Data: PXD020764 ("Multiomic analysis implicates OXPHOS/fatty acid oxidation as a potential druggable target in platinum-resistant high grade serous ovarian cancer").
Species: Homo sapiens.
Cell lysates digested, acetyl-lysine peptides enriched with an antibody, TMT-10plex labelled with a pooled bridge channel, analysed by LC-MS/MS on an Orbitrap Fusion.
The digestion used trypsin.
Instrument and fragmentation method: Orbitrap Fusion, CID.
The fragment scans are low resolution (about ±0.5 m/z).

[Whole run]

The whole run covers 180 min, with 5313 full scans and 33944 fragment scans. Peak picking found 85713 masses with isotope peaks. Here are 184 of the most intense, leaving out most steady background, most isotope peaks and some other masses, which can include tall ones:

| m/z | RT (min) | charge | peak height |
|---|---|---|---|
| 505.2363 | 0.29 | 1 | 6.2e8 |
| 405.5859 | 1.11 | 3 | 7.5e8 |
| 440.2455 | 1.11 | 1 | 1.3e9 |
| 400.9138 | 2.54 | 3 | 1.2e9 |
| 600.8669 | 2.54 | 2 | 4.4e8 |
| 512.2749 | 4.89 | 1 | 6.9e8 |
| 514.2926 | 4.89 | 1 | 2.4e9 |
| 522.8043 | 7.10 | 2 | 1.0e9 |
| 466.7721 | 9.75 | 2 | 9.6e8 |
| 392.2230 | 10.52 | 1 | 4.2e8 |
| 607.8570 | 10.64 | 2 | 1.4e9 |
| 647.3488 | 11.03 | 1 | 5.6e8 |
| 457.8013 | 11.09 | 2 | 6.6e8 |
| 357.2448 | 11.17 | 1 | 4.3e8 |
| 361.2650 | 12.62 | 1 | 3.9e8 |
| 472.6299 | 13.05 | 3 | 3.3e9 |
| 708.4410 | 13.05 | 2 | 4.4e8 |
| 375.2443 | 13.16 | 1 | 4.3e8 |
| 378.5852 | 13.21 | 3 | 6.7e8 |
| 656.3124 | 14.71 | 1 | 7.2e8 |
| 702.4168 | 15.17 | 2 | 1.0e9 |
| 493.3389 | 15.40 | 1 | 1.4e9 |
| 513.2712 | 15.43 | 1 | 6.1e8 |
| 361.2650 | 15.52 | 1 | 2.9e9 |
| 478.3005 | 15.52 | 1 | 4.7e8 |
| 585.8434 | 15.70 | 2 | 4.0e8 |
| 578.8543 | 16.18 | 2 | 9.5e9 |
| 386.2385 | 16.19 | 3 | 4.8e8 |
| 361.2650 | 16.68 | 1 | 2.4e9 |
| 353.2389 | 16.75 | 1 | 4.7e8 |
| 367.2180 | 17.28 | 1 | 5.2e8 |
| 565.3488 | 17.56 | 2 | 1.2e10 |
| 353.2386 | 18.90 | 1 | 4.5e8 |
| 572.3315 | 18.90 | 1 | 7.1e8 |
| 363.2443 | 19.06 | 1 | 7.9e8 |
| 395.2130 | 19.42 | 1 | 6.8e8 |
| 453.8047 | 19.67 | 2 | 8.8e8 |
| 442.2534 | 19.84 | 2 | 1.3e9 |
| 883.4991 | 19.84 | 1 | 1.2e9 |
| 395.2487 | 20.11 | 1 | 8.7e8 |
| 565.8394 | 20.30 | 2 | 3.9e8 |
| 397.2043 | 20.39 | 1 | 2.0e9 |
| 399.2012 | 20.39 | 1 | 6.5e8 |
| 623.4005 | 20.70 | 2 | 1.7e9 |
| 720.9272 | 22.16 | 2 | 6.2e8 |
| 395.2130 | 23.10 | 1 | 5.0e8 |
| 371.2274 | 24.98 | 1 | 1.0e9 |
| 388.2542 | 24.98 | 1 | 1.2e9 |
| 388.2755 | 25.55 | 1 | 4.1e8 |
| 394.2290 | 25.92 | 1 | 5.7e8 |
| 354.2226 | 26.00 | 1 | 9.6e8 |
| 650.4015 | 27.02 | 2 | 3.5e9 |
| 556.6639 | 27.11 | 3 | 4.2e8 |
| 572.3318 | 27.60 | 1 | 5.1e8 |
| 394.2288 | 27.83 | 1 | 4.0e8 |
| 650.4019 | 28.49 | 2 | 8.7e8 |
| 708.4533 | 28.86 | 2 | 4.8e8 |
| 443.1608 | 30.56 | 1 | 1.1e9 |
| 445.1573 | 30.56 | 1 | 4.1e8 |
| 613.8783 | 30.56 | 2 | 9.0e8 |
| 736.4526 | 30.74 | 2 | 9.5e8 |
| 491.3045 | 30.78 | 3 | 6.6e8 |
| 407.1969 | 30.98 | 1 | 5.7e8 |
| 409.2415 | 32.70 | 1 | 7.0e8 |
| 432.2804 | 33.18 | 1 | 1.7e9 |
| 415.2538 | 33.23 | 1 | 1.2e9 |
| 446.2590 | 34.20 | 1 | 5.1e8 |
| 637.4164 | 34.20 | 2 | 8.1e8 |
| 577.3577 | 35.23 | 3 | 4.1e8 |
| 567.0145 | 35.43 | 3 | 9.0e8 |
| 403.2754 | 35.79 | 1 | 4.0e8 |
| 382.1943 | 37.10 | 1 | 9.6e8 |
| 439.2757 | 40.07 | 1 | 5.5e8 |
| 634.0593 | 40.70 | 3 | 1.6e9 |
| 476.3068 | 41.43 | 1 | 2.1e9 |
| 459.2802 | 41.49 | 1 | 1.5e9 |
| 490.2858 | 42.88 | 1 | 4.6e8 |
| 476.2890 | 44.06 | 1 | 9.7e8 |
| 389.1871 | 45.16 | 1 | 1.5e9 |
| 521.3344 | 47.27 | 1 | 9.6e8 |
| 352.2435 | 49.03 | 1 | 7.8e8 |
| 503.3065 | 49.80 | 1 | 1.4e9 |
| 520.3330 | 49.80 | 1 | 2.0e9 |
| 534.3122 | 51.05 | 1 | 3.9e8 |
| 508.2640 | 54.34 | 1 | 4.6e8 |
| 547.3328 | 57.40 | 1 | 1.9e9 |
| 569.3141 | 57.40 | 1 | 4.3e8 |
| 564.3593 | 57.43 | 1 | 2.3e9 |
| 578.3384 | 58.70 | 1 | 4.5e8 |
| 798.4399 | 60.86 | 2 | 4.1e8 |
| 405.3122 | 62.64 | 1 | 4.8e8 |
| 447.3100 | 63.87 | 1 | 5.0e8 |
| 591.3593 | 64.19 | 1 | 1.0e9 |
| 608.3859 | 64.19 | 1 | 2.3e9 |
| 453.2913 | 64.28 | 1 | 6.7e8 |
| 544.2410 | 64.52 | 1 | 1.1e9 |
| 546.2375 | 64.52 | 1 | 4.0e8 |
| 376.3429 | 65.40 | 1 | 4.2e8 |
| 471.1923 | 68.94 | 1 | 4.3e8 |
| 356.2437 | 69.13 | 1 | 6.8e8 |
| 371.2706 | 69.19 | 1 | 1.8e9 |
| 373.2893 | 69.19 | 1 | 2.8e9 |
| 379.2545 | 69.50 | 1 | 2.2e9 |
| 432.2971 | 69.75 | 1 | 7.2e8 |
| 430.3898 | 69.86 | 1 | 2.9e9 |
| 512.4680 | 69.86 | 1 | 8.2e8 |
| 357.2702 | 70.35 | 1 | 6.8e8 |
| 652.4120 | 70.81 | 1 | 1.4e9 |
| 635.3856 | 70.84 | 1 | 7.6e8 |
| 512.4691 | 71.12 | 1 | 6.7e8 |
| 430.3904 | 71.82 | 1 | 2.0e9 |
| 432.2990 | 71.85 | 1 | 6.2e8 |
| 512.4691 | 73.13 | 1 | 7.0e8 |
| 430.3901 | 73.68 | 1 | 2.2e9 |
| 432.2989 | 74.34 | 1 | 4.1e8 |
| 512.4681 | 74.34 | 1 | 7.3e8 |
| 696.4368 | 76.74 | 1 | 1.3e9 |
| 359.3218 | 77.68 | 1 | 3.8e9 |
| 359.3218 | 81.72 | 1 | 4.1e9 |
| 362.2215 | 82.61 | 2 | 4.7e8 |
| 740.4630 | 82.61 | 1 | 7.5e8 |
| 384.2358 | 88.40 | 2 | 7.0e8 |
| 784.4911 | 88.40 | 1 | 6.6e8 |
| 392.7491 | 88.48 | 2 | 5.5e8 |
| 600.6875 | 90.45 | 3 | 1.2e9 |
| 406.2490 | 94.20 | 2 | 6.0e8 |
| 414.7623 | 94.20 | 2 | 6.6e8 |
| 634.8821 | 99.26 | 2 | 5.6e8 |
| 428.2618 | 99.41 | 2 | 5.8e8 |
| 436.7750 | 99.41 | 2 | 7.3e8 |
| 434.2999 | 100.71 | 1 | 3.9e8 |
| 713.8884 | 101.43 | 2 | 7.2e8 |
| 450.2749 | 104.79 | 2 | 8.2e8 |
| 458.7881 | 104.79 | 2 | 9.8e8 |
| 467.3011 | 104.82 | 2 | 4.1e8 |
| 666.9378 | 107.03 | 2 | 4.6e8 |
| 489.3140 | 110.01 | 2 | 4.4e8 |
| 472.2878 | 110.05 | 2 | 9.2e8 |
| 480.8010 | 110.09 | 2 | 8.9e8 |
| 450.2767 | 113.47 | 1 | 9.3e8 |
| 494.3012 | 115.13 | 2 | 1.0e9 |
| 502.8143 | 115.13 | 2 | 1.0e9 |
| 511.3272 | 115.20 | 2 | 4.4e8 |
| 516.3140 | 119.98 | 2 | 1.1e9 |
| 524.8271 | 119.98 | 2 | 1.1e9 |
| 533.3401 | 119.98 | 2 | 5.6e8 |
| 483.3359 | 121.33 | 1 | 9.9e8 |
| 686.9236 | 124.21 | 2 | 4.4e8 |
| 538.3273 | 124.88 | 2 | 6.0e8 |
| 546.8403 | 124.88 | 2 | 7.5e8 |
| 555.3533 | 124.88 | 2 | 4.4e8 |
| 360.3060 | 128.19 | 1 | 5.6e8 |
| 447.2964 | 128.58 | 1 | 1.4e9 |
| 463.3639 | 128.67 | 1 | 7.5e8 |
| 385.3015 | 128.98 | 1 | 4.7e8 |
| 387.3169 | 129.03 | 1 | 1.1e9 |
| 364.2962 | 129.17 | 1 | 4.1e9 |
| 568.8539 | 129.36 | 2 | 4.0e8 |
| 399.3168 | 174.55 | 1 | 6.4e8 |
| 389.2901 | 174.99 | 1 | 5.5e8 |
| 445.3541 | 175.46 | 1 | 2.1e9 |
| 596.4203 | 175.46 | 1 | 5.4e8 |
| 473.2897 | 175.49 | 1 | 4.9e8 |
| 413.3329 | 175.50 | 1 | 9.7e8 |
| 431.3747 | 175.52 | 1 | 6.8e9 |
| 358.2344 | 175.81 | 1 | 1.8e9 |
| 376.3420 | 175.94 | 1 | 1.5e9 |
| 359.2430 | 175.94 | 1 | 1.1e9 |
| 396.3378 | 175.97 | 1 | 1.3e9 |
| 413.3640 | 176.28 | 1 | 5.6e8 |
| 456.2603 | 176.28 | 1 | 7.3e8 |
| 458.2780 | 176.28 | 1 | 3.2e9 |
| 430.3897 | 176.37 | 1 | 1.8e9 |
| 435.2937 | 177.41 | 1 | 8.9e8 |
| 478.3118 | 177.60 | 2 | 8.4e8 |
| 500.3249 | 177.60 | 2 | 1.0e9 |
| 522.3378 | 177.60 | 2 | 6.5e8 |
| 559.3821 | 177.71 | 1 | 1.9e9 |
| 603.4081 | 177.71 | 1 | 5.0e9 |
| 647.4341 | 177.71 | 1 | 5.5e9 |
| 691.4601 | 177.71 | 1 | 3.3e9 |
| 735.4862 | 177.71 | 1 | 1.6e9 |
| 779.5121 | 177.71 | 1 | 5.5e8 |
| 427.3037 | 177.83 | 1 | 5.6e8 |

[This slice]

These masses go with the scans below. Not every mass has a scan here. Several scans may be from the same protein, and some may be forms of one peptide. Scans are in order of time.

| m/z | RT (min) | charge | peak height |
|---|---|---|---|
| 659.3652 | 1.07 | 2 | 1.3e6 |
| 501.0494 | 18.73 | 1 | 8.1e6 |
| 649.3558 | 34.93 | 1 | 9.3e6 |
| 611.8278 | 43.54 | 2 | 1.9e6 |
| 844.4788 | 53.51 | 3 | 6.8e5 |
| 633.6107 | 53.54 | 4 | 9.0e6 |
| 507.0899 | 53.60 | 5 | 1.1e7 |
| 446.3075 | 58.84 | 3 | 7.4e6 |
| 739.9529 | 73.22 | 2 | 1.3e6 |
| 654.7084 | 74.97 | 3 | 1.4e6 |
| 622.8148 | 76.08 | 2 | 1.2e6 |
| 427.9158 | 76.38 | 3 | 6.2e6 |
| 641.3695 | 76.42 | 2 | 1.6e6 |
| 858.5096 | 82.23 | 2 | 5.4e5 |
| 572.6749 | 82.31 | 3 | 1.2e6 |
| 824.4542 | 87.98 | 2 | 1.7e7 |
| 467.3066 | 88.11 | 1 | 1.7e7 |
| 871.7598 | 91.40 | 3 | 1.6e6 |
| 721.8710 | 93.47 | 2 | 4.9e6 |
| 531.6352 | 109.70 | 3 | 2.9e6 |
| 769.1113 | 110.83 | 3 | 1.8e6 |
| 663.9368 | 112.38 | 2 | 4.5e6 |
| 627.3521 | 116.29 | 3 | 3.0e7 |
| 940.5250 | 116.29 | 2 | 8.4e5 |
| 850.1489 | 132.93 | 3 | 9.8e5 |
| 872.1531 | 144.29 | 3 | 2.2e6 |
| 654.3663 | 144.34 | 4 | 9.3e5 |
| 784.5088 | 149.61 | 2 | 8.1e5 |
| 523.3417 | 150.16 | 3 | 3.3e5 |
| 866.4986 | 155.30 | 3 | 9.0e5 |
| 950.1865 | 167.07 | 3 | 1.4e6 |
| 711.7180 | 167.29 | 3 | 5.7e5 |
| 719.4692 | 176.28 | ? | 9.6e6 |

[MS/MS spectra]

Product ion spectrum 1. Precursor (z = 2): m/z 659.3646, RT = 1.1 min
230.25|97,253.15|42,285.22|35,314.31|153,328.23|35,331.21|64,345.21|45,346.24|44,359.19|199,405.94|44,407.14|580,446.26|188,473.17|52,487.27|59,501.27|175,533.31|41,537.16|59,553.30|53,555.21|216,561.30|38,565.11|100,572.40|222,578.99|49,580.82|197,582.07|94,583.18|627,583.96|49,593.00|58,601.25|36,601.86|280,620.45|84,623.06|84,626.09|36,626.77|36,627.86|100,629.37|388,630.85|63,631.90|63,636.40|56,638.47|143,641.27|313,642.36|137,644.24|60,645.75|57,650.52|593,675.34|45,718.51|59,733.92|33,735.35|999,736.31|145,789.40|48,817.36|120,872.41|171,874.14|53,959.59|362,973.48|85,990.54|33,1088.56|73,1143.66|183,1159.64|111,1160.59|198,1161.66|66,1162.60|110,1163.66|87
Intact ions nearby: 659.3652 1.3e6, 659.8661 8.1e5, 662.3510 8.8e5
Proposed sequence: [TMT6plex]-ESHPHGVK[Acetyl]R
Certainty: 99%
Fragment assignments:
ion	m/z
y2-NH3	328.23
a1	331.21
y2	345.21
b1	359.19
b2	446.26
y4	501.27
a3	555.21
b8++	572.40
b3	583.18
y5	638.47
prec-H2O++	650.52
y6	735.35
y6 13C	736.31
a5	789.40
b5	817.36
y7	872.41
y8	959.59
b7	973.48
b8	1143.66

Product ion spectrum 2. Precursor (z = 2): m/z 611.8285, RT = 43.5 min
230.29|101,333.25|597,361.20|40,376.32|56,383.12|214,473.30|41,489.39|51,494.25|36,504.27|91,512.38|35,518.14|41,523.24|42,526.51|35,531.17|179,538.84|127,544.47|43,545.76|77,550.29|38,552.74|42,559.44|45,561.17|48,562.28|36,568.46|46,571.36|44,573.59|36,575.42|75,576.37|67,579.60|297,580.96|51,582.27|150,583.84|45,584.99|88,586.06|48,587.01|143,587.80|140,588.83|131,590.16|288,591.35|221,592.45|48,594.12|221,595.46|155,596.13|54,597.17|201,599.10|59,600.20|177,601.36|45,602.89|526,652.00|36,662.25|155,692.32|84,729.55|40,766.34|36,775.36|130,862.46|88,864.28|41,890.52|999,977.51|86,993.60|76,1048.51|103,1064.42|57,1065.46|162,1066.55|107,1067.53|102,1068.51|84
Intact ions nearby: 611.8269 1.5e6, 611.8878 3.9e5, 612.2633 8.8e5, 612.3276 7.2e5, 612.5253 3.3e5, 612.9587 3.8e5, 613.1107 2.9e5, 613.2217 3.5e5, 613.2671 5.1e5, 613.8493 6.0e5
Proposed sequence: [TMT6plex]-MK[Acetyl]MIDSAR
Certainty: 99%
Fragment assignments:
ion	m/z
y3 or a1	333.25
b1	361.20
b2	531.17
y5	561.17
prec-H2O++	602.89
b3	662.25
y6	692.32
b4	775.36
y7	862.46
b5	890.52
b6	977.51
b7	1048.51

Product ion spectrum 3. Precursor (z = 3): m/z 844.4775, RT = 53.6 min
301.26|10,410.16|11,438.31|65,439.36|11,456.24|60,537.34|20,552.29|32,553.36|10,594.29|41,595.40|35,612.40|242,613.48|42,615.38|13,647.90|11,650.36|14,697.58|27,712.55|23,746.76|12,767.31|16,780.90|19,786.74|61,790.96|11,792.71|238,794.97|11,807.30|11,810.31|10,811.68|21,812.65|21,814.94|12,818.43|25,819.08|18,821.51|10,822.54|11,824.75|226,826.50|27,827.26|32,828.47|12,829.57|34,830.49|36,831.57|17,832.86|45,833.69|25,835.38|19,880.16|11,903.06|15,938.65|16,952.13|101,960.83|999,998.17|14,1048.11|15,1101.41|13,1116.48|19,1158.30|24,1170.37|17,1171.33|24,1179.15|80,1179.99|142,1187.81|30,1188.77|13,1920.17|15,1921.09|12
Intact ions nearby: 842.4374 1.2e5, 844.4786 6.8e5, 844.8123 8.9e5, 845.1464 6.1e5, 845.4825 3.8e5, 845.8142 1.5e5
Proposed sequence: [TMT6plex]-AHVIVMAATNRPNSIDPALRR
Certainty: 99%
Fragment assignments:
ion	m/z
b2	438.31
b2 13C	439.36
b3	537.34
y5-H2O	594.29
y5	612.40
y5 13C	613.48
b11++	697.58
b20+++	786.74
y15++	826.50
b16++	960.83
b20++	1179.15

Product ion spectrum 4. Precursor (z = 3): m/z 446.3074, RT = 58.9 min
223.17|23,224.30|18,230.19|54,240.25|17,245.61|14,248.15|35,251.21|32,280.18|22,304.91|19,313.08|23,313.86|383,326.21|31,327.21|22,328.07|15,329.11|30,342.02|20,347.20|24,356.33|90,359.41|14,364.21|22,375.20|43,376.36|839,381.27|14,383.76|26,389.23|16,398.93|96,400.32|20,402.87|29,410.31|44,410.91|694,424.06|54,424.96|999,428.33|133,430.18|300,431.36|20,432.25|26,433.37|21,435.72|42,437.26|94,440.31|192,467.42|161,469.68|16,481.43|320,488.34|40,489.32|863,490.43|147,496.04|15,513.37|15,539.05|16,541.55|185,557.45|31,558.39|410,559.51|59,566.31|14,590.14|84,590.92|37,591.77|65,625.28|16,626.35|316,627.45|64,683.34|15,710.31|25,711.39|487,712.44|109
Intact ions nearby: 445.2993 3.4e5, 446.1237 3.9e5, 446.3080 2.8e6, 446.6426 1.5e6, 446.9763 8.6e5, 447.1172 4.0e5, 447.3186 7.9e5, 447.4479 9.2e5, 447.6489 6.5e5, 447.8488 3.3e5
Proposed sequence: [TMT6plex]-VVLK[Acetyl]HLK[TMT6plex]
Certainty: 99%
Fragment assignments:
ion	m/z
y3++	313.86
b1	329.11
b4++	356.33
y1	376.36
y4++	398.93
b2-H2O	410.31
b5++	424.96
b2	428.33
prec-H2O+++	440.31
b6++	481.43
y2	489.32
y2 13C	490.43
b3	541.55
y3	626.35
y3 13C	627.45
b4	711.39
b4 13C	712.44

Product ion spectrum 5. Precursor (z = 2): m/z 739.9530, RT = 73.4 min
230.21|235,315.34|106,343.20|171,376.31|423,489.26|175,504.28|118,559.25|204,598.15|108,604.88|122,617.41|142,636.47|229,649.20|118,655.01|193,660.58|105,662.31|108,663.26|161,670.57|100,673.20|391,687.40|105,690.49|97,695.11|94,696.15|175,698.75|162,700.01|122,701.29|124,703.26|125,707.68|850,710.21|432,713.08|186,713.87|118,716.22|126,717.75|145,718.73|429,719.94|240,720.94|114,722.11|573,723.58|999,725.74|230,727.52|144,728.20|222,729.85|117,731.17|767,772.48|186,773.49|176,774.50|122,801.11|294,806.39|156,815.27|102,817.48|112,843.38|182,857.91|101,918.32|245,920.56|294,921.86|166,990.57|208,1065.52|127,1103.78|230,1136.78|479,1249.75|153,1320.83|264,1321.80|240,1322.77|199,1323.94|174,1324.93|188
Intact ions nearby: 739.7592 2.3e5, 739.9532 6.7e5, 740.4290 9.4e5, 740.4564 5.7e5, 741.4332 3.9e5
Proposed sequence: [TMT6plex]-ISENK[Acetyl]FLK[TMT6plex]
Certainty: 99%
Fragment assignments:
ion	m/z
a1	315.34
b1	343.20
y1	376.31
y2	489.26
b3	559.25
y3	636.47
b4	673.20
prec-H2O++	731.17
y4	806.39
b5	843.38
y5	920.56
b6	990.57
b7	1103.78
y7	1136.78

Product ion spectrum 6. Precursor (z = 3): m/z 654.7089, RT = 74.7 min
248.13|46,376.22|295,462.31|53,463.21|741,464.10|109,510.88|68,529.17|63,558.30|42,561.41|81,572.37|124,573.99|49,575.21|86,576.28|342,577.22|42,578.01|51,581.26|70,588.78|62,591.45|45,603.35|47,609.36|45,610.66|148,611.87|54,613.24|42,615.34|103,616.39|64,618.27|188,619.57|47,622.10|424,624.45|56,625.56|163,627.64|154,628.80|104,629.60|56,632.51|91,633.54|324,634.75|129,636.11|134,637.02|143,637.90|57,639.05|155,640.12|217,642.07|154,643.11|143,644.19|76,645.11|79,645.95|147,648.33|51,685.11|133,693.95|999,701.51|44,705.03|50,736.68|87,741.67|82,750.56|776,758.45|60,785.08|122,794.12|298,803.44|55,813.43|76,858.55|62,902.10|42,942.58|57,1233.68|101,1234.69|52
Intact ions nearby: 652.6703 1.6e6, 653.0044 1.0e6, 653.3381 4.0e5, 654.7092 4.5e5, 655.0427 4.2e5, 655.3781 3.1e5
Proposed sequence: [TMT6plex]-VGSVLQEGC[Carbamidomethyl]GK[Acetyl]ISK[TMT6plex]
Certainty: 98%
Fragment assignments:
ion	m/z
y1	376.22
y2	463.21
y2 13C	464.10
y7++	510.88
y3-H2O	558.30
b4	572.37
y8++	575.21
y3	576.28
y3 13C	577.22
b11++	693.95
b12++	750.56
b13-H2O++	785.08
b13++	794.12
y5	803.44
b6	813.43
b7	942.58

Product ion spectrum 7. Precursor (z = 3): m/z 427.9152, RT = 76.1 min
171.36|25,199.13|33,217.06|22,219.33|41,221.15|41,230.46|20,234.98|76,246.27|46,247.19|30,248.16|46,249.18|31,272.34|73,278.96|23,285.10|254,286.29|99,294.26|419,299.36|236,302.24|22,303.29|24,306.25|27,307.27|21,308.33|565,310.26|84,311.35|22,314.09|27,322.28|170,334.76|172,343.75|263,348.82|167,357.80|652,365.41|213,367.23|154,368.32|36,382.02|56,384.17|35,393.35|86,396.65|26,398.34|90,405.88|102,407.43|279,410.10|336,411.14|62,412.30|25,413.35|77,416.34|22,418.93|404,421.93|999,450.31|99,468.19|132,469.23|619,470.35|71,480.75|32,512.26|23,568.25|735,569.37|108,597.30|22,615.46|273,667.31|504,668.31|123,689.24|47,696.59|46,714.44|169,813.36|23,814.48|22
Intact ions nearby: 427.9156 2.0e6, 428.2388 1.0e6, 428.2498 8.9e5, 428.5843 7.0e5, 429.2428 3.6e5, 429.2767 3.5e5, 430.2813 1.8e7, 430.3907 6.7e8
Proposed sequence: [TMT6plex]-HTFVVFFR
Certainty: 99%
Fragment assignments:
ion	m/z
y4++	285.10
b3++	308.33
y2	322.28
b4-H2O++	348.82
b4++	357.80
b1	367.23
b1 13C	368.32
b5-H2O++	398.34
b5++	407.43
prec-H2O+++	421.93
b2-H2O	450.31
b2	468.19
y3	469.23
y3 13C	470.35
b6++	480.75
y4	568.25
y4 13C	569.37
b3-H2O	597.30
b3	615.46
y5	667.31
y5 13C	668.31
b4	714.44
b5	813.36

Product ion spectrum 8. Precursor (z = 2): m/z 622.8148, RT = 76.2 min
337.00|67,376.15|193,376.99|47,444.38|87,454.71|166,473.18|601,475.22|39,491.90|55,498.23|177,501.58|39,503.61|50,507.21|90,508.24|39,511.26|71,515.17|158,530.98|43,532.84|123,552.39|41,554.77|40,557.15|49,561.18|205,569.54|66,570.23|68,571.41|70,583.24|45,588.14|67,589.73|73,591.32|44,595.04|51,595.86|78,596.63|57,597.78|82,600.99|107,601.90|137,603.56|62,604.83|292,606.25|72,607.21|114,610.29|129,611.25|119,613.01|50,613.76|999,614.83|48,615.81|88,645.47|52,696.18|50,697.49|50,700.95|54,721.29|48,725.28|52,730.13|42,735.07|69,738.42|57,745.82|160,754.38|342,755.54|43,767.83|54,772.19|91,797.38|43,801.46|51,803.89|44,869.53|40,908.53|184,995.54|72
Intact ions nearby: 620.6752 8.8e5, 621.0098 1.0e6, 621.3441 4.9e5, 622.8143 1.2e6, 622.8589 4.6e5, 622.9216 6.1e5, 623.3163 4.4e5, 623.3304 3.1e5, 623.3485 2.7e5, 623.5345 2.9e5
Proposed sequence: [TMT6plex]-MMFVK[Acetyl]SSGS
Certainty: 98%
Fragment assignments:
ion	m/z
b5++	454.71
b6++	498.23
y5	507.21
y5 13C	508.24
y6	606.25
prec-H2O++	613.76
b4	738.42
b5	908.53
b6	995.54

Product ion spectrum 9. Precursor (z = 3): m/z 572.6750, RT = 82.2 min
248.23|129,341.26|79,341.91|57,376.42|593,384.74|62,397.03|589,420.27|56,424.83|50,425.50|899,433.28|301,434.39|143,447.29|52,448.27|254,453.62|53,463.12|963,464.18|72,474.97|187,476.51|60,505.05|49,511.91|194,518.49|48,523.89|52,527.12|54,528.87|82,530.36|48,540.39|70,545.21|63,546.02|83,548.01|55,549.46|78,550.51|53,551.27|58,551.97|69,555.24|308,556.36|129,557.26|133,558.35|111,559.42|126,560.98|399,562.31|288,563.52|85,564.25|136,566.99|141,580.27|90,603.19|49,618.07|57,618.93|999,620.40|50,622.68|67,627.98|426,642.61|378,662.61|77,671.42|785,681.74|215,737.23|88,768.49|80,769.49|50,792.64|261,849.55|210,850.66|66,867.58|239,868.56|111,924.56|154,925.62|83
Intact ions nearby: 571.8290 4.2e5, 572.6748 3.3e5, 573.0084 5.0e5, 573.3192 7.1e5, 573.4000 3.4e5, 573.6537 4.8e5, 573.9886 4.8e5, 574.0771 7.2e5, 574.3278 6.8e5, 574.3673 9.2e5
Proposed sequence: [TMT6plex]-APLK[Acetyl]SVGPDFGK[TMT6plex]
Certainty: 99%
Fragment assignments:
ion	m/z
y1	376.42
y6++	425.50
y2	433.28
b7++	463.12
y7++	474.97
y8++	518.49
prec-H2O+++	566.99
y3	580.27
b10++	642.61
b5	768.49
b5 13C	769.49
y5	792.64
y6	849.55
y6 13C	850.66
b6	867.58
b6 13C	868.56
b7	924.56
b7 13C	925.62

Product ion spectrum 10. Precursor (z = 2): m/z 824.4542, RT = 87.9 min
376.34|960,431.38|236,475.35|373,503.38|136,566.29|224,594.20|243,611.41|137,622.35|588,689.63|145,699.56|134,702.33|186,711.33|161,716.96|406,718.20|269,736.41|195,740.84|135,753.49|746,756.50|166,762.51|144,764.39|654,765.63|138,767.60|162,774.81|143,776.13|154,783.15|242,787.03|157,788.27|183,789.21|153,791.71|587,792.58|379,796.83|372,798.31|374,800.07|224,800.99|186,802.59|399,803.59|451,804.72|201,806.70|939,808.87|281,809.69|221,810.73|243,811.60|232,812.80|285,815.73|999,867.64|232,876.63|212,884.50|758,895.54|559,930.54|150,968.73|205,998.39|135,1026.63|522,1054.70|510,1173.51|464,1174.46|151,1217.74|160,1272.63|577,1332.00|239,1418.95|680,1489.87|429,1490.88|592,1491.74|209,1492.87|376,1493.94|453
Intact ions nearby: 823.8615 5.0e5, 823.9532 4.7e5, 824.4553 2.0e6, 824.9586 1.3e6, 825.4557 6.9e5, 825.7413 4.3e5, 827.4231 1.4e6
Proposed sequence: [TMT6plex]-SNYK[Acetyl]MMFVK[TMT6plex]
Certainty: 99%
Fragment assignments:
ion	m/z
y1	376.34
b2	431.38
y2	475.35
a3	566.29
b3	594.20
y3	622.35
y4-NH3 or a4	736.41
y4	753.49
b4	764.39
prec-H2O++	815.73
y5	884.50
b5	895.54
b6	1026.63
y6	1054.70
b7	1173.51
b7 13C	1174.46
y7	1217.74
b8	1272.63

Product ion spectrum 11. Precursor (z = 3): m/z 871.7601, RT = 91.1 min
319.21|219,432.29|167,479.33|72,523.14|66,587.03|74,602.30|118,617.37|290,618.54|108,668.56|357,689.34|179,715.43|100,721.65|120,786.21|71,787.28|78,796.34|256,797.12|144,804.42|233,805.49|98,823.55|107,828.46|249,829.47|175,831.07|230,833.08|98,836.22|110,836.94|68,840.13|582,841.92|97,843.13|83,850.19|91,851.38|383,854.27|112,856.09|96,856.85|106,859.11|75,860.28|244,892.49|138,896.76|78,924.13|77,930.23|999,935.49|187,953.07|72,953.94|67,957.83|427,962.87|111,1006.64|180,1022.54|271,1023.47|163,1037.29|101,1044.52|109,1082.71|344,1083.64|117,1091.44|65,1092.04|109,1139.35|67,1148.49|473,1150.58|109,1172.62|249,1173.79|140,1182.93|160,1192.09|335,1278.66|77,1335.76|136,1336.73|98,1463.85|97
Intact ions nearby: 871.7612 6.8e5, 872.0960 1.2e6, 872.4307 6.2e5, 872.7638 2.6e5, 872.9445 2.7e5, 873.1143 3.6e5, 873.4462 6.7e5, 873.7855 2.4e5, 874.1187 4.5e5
Proposed sequence: [TMT6plex]-INEELESQYQQSMDSK[Acetyl]LSGR
Certainty: 99%
Fragment assignments:
ion	m/z
y3	319.21
y4	432.29
b6++	479.33
b8++	587.03
y5	602.30
b9++	668.56
y6	689.34
b4	715.43
y12++	721.65
b11++	796.34
y7	804.42
y7 13C	805.49
b5	828.46
b12-H2O++	831.07
b12++	840.13
y8	935.49
b14++	962.87
b15++	1006.64
y9	1022.54
y9 13C	1023.47
b7	1044.52
b16-H2O++	1082.71
b16++	1091.44
b17++	1148.49
y10	1150.58
b8	1172.62
b8 13C	1173.79
y11	1278.66
b9	1335.76
b9 13C	1336.73
b10	1463.85

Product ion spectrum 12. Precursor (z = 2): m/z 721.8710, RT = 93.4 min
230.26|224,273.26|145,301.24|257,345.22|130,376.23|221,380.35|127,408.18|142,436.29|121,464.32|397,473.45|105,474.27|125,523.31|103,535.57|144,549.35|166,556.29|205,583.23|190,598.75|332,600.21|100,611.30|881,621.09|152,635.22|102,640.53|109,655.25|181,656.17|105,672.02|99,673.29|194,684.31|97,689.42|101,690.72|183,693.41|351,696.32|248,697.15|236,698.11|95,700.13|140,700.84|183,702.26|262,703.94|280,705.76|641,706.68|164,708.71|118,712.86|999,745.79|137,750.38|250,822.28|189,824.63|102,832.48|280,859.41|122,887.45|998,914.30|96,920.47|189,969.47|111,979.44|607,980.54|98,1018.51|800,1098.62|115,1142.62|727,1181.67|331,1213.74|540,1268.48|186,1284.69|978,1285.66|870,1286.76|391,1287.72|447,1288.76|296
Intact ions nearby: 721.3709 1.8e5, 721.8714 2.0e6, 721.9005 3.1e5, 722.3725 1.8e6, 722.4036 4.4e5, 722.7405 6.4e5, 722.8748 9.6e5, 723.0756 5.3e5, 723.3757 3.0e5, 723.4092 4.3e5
Proposed sequence: [TMT6plex]-AYFLYMYSR
Certainty: 99%
Fragment assignments:
ion	m/z
a1	273.26
b1	301.24
a2	436.29
b2	464.32
y4	556.29
a3	583.23
b3	611.30
y5-NH3	702.26
prec-H2O++	712.86
y6	832.48
b5	887.45
y7	979.44
y7 13C	980.54
b6	1018.51
y8	1142.62
b7	1181.67
b8	1268.48

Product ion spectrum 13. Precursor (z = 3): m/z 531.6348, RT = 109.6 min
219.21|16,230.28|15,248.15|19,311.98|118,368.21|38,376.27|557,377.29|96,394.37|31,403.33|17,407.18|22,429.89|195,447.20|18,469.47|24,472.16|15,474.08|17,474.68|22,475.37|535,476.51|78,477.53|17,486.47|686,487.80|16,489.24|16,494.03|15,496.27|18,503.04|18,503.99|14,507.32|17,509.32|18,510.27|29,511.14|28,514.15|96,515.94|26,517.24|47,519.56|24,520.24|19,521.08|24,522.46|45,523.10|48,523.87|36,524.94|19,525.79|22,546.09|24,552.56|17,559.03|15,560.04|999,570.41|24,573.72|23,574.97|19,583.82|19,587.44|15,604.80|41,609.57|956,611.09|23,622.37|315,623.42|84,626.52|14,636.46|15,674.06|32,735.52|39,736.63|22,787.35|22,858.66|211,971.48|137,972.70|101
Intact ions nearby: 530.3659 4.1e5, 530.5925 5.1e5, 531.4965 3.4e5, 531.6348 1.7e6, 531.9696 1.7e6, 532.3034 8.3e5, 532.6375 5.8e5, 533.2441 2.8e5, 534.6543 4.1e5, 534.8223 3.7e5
Proposed sequence: [TMT6plex]-YSC[Carbamidomethyl]FALFVK[TMT6plex]
Certainty: 99%
Fragment assignments:
ion	m/z
y3++	311.98
y4++	368.21
y1	376.27
y1 13C	377.29
b4++	394.37
b5++	429.89
y2	475.37
y2 13C	476.51
b6++	486.47
b7++	560.04
b8++	609.57
y3	622.37
y3 13C	623.42
y4	735.52
y4 13C	736.63
b4	787.35
b6	971.48

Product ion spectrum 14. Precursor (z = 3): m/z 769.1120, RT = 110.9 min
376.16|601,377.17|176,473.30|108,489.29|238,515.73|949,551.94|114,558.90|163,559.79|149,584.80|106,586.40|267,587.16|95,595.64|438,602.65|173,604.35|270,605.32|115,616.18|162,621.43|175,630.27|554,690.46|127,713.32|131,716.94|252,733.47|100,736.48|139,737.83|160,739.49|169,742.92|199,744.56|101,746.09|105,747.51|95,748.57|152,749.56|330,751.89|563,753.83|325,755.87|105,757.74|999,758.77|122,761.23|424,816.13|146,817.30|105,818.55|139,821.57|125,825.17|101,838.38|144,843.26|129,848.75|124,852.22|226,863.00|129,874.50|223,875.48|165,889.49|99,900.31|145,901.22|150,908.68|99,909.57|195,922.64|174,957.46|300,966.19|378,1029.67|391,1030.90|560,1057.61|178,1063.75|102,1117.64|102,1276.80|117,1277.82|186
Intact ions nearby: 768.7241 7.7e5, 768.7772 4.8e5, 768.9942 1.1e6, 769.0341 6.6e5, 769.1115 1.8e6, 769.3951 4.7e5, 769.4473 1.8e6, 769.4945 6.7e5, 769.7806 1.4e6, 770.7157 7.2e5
Proposed sequence: [TMT6plex]-YLLAALGGNSSPSAK[Acetyl]DIK[TMT6plex]
Certainty: 99%
Fragment assignments:
ion	m/z
y1	376.16
y1 13C	377.17
y2	489.29
y13+++ or y7++	515.73
b9++	551.94
y8++	558.90
b10-H2O++ or y3-H2O	586.40
b10++	595.64
y3	604.35
y3 13C	605.32
b4	690.46
a5	733.47
b6	874.50
y17++	957.46
y7	1029.67
b11	1276.80

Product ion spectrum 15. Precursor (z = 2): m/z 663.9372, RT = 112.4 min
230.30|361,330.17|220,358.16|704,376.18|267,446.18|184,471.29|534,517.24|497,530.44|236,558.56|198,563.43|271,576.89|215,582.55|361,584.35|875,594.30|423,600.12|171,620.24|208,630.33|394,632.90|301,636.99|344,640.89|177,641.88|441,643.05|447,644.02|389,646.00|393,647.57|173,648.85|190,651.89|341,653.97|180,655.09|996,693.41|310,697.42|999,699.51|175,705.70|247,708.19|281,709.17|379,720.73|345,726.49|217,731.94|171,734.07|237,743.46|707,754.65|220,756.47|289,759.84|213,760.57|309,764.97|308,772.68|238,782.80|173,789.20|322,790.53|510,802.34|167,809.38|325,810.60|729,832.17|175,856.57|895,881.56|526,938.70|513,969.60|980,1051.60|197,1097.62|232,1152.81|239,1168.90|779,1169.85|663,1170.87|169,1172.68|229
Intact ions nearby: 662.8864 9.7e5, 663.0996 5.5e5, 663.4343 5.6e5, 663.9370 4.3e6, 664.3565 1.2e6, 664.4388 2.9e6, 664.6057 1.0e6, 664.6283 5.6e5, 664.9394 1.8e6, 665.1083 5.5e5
Proposed sequence: [TMT6plex]-QLLLIAGLTR
Certainty: 99%
Fragment assignments:
ion	m/z
a1	330.17
b1	358.16
y4	446.18
b2	471.29
y5	517.24
b3	584.35
y6	630.33
prec-H2O++	655.09
b4	697.42
y7-NH3	726.49
y7	743.46
b5	810.60
y8	856.57
b6	881.56
b7	938.70
y9	969.60
b8	1051.60
b9	1152.81

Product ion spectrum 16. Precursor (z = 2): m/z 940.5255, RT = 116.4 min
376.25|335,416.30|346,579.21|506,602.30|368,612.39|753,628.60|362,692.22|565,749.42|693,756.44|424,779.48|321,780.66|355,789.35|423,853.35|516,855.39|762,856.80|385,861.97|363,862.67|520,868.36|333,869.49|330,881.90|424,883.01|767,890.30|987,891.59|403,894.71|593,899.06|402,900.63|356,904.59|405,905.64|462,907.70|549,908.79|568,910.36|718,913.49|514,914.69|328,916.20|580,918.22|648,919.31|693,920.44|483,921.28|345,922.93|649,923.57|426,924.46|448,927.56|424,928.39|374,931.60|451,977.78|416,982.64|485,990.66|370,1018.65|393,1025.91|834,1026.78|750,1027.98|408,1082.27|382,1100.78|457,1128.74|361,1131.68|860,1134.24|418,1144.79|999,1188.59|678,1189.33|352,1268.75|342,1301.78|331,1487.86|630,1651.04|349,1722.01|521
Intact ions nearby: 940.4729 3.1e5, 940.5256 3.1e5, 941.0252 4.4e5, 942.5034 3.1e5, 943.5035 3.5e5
Proposed sequence: [TMT6plex]-YWLYYLHPVLQR
Certainty: 99%
Fragment assignments:
ion	m/z
y3	416.30
b2	579.21
y5	612.39
b3	692.22
y6	749.42
b4	855.39
y7	862.67
prec-H2O++	931.60
b5	1018.65
b6	1131.68
y9	1188.59
b7	1268.75
y10	1301.78
y11	1487.86

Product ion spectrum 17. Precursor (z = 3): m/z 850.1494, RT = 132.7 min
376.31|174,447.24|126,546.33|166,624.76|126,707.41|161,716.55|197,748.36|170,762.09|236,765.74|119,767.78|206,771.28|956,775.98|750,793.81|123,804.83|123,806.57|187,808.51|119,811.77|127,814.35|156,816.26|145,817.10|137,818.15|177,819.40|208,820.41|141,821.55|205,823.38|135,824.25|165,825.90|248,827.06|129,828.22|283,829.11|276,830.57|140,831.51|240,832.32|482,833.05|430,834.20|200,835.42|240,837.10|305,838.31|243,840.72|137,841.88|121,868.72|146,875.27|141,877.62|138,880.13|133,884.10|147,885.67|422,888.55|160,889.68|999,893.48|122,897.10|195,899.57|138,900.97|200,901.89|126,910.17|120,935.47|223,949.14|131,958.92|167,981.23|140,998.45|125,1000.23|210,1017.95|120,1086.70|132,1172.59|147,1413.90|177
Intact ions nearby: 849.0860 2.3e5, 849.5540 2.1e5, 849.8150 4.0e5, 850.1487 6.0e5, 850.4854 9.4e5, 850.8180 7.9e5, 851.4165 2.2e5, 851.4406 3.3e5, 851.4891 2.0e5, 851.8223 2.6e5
Proposed sequence: [TMT6plex]-FTFLYVGDQLHLNPQVAK[TMT6plex]
Certainty: 99%
Fragment assignments:
ion	m/z
y1	376.31
y2	447.24
y3	546.33
y9++	624.76
b10++	707.41
y5	771.28
b11++	775.98
y13++	824.25
b12++	832.32
y6	885.67
b13++	889.68
y7	998.45
b6	1000.23
b8	1172.59

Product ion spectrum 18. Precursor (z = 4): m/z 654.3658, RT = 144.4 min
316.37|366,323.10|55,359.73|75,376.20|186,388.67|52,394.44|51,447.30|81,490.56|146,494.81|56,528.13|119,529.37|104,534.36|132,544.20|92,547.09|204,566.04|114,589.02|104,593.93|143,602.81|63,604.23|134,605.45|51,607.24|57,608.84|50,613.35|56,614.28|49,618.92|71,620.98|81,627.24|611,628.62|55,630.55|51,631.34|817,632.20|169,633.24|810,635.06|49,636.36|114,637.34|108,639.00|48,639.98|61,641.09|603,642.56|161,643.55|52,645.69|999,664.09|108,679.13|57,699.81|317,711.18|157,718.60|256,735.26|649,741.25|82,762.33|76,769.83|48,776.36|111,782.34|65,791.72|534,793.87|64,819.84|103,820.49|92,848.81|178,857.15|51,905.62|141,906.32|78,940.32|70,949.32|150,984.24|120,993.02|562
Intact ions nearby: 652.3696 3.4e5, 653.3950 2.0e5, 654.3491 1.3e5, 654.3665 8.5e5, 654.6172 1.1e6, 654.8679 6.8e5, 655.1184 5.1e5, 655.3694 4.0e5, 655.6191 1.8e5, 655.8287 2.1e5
Proposed sequence: [TMT6plex]-MRYVASYLLAALGGNSSPSAK[TMT6plex]
Certainty: 99%
Fragment assignments:
ion	m/z
y4++	316.37
y5++	359.73
y1	376.20
y2	447.30
y3	534.36
y4-H2O	613.35
y4	631.34
y4 13C	632.20
b9++	664.09
b10++	699.81
y5	718.60
b11++	735.26
b4-NH3	762.33
b12++	791.72
b13++	819.84
b14++	848.81
b15++	905.62
b16++	949.32
b17++	993.02

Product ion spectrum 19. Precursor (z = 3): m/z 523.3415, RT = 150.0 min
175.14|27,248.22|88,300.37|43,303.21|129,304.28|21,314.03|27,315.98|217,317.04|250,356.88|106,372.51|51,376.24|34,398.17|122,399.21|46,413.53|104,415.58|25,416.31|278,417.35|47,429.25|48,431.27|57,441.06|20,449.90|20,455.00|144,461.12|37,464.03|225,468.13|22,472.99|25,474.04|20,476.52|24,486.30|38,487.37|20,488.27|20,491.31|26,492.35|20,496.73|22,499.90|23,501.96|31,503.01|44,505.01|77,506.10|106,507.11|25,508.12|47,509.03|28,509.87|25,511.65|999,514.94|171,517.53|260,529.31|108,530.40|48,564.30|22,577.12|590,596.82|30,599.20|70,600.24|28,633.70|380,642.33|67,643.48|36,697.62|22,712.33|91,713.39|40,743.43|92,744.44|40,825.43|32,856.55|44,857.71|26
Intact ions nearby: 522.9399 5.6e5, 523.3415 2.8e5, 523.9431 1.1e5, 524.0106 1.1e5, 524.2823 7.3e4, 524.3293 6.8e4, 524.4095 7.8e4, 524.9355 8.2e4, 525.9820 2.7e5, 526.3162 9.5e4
Proposed sequence: [TMT6plex]-QQLLLTLLLQR
Certainty: 99%
Fragment assignments:
ion	m/z
y1	175.14
y2	303.21
b4++	356.88
y3-H2O	398.17
b5++	413.53
y3	416.31
y3 13C	417.35
b6-H2O++	455.00
b6++	464.03
b2	486.30
b7-H2O++	511.65
prec-H2O+++	517.53
y4	529.31
y4 13C	530.40
b8++	577.12
b3	599.20
b3 13C	600.24
b9++	633.70
y5	642.33
y5 13C	643.48
b4	712.33
b4 13C	713.39
y6	743.43
y6 13C	744.44
b5	825.43
y7	856.55
y7 13C	857.71

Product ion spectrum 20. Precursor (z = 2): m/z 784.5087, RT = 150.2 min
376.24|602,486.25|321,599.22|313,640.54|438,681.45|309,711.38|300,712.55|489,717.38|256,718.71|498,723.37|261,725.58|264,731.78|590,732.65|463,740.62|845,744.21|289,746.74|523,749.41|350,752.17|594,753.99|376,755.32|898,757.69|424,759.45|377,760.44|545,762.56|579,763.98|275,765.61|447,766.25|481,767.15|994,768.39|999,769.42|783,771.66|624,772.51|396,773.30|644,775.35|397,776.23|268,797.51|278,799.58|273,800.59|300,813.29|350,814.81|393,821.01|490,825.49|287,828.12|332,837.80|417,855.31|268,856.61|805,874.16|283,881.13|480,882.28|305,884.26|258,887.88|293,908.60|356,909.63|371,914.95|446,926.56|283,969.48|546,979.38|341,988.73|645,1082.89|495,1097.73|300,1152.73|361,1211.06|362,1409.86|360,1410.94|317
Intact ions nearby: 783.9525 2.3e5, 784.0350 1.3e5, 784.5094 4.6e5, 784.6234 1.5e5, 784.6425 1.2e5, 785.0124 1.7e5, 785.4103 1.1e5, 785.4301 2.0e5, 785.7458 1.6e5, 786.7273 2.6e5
The same neutral mass as scan 19, in a different charge state and at about the same time. Recurring here: that scan's b2, b4, b5 and y7.
Proposed sequence: [TMT6plex]-QQLLLTLLLQR
Certainty: 99%
Fragment assignments:
ion	m/z
b2	486.25
b4	712.55
y6-H2O	725.58
prec-H2O++	775.35
a5	797.51
b5	825.49
y7	856.61
b6	926.56
y8	969.48
y9	1082.89
b8	1152.73
y10	1211.06

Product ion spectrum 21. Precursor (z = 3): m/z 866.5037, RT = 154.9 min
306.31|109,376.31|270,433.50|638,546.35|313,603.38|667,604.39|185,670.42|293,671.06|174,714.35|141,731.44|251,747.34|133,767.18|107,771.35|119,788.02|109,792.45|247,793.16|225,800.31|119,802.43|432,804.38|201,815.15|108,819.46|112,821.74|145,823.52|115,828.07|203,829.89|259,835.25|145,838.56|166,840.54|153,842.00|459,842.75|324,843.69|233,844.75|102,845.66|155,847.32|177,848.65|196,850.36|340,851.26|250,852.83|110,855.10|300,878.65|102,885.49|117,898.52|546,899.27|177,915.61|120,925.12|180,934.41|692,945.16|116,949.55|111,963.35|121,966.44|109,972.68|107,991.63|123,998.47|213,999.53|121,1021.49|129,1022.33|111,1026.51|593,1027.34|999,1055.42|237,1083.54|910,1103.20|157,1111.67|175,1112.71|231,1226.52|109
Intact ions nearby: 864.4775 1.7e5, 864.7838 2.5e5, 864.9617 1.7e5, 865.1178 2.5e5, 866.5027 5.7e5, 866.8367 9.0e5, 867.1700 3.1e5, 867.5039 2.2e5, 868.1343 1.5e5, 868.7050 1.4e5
Proposed sequence: [TMT6plex]-VISELNGK[Acetyl]NIEDVIAQGIGK[TMT6plex]
Certainty: 99%
Fragment assignments:
ion	m/z
y1	376.31
y2	433.50
y3	546.35
y4	603.38
y4 13C	604.39
b10++	670.42
y5	731.44
b5	771.35
b12++	792.45
y6	802.43
b13++	842.00
b6	885.49
b14++	898.52
y7	915.61
b15-H2O++	925.12
b15++	934.41
b17++	1026.51
b18++	1083.54
b19++ or y9-H2O	1111.67
b8	1112.71
b9	1226.52

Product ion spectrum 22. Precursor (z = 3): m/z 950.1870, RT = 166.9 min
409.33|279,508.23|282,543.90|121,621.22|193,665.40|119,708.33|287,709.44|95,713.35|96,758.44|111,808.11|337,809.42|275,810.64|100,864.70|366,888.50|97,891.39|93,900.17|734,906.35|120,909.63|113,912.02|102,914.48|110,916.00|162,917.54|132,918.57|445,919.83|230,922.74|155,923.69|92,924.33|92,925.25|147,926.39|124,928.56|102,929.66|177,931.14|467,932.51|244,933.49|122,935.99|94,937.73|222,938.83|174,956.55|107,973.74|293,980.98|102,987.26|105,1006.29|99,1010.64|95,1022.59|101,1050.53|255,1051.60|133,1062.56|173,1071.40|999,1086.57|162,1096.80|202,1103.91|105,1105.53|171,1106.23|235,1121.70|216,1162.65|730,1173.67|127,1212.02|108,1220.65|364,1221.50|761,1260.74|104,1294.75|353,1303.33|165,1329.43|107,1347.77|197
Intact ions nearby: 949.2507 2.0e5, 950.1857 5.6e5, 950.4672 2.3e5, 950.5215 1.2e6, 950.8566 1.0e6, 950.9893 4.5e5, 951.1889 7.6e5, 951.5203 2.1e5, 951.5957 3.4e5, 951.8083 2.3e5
Proposed sequence: [TMT6plex]-GLGQEC[Carbamidomethyl]VLSSSPAVLALQTSLVFSR
Certainty: 99%
Fragment assignments:
ion	m/z
y3	409.33
y4	508.23
y5	621.22
y6	708.33
y6 13C	709.44
b13++	758.44
b14++	808.11
y7	809.42
b15++	864.70
b16++	900.17
b17++ or b7-NH3	956.55
y9	1050.53
y9 13C	1051.60
b19++	1071.40
b8	1086.57
y10	1121.70
b9	1173.67
b22++	1220.65
b10	1260.74
b11	1347.77

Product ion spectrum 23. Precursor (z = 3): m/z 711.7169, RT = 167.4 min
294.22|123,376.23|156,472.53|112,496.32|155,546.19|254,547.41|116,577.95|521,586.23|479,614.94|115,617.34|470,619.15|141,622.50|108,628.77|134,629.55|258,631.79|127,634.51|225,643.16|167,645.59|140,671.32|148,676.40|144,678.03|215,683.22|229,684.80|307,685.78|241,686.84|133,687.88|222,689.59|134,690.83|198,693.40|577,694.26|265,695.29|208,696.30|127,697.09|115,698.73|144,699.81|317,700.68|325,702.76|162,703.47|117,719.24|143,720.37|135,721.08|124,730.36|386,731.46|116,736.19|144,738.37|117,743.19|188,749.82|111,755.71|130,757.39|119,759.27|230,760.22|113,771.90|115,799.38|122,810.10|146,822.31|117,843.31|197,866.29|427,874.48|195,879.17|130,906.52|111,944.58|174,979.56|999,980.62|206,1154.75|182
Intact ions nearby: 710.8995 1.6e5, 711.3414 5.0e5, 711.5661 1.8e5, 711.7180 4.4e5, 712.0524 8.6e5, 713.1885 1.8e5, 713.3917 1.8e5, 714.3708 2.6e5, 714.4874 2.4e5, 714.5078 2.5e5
Proposed sequence: [TMT6plex]-MDADGFLPITLIASFHR
Certainty: 99%
Fragment assignments:
ion	m/z
y12+++ or y8++	472.53
y4	546.19
y10++	577.95
b9-H2O++	586.23
y5	617.34
y11++	634.51
b11-H2O++	693.40
b5	719.24
y6	730.36
y6 13C	731.46
y7	843.31
b6	866.29
y8	944.58
b7	979.56
b7 13C	980.62
y10	1154.75

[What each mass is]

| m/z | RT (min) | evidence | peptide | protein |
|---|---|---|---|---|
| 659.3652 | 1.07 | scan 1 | [TMT6plex]-ESHPHGVK[Acetyl]R | SMAP |
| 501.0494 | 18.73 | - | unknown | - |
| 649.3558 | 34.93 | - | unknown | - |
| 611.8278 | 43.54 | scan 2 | [TMT6plex]-MK[Acetyl]MIDSAR | PRKDC |
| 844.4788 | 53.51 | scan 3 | [TMT6plex]-AHVIVMAATNRPNSIDPALRR | VCP |
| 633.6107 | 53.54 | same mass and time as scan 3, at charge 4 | [TMT6plex]-AHVIVMAATNRPNSIDPALRR | VCP |
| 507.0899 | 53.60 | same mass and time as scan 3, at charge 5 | [TMT6plex]-AHVIVMAATNRPNSIDPALRR | VCP |
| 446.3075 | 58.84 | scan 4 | [TMT6plex]-VVLK[Acetyl]HLK[TMT6plex] | PRKDC |
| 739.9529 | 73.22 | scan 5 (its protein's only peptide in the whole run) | [TMT6plex]-ISENK[Acetyl]FLK[TMT6plex] | MTPAP (rests on one peptide) |
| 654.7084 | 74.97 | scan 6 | [TMT6plex]-VGSVLQEGC[Carbamidomethyl]GK[Acetyl]ISK[TMT6plex] | SDHA |
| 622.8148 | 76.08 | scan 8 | [TMT6plex]-MMFVK[Acetyl]SSGS | SMAP |
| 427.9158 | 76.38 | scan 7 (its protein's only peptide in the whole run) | [TMT6plex]-HTFVVFFR | FANCD2 (rests on one peptide) |
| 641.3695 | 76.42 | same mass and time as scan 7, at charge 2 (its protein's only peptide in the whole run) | [TMT6plex]-HTFVVFFR | FANCD2 (rests on one peptide) |
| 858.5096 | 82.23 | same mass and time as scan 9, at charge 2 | [TMT6plex]-APLK[Acetyl]SVGPDFGK[TMT6plex] | PRKDC |
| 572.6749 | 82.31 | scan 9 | [TMT6plex]-APLK[Acetyl]SVGPDFGK[TMT6plex] | PRKDC |
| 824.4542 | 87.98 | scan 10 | [TMT6plex]-SNYK[Acetyl]MMFVK[TMT6plex] | SMAP |
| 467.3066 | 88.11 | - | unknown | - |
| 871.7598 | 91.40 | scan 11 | [TMT6plex]-INEELESQYQQSMDSK[Acetyl]LSGR | SMAP |
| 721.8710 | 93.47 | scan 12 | [TMT6plex]-AYFLYMYSR | CDC23 |
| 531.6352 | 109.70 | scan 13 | [TMT6plex]-YSC[Carbamidomethyl]FALFVK[TMT6plex] | PRKDC |
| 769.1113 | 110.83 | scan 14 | [TMT6plex]-YLLAALGGNSSPSAK[Acetyl]DIK[TMT6plex] | RPLP2 |
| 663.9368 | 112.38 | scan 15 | [TMT6plex]-QLLLIAGLTR | CDC23 |
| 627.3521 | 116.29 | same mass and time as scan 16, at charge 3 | [TMT6plex]-YWLYYLHPVLQR | B4GALT1 |
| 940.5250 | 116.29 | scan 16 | [TMT6plex]-YWLYYLHPVLQR | B4GALT1 |
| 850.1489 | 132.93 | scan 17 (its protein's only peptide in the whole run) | [TMT6plex]-FTFLYVGDQLHLNPQVAK[TMT6plex] | NSD2 (rests on one peptide) |
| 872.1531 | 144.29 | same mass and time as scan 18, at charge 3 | [TMT6plex]-MRYVASYLLAALGGNSSPSAK[TMT6plex] | RPLP2 |
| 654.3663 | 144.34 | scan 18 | [TMT6plex]-MRYVASYLLAALGGNSSPSAK[TMT6plex] | RPLP2 |
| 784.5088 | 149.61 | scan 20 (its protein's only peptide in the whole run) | [TMT6plex]-QQLLLTLLLQR | SYNE2 (rests on one peptide) |
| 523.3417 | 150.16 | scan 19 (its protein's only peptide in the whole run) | [TMT6plex]-QQLLLTLLLQR | SYNE2 (rests on one peptide) |
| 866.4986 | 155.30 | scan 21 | [TMT6plex]-VISELNGK[Acetyl]NIEDVIAQGIGK[TMT6plex] | RPLP2 |
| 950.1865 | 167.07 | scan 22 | [TMT6plex]-GLGQEC[Carbamidomethyl]VLSSSPAVLALQTSLVFSR | PRKDC |
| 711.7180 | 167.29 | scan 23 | [TMT6plex]-MDADGFLPITLIASFHR | LARP1 |
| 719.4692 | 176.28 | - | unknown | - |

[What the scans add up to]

- Scans 1, 8, 10 and 11: 4 peptides of Small acidic protein (SMAP, O00193). These scans cover residues 6-14, 76-95 and 171-183 of its 183 residues.
- Scans 2, 4, 9, 13 and 22: 5 peptides of DNA-dependent protein kinase catalytic subunit (PRKDC, P78527). These scans cover residues 37-61, 701-709, 829-835, 2691-2702 and 3240-3247 of its 4128 residues.
- Scans 12 and 15: 2 peptides of Cell division cycle protein 23 homolog (CDC23, Q9UJX2). These scans cover residues 35-44 and 114-122 of its 597 residues.
- Scans 14, 18 and 21: 3 peptides of Large ribosomal subunit protein P2 (RPLP2, P05387). These scans cover residues 1-24 and 42-61 of its 115 residues.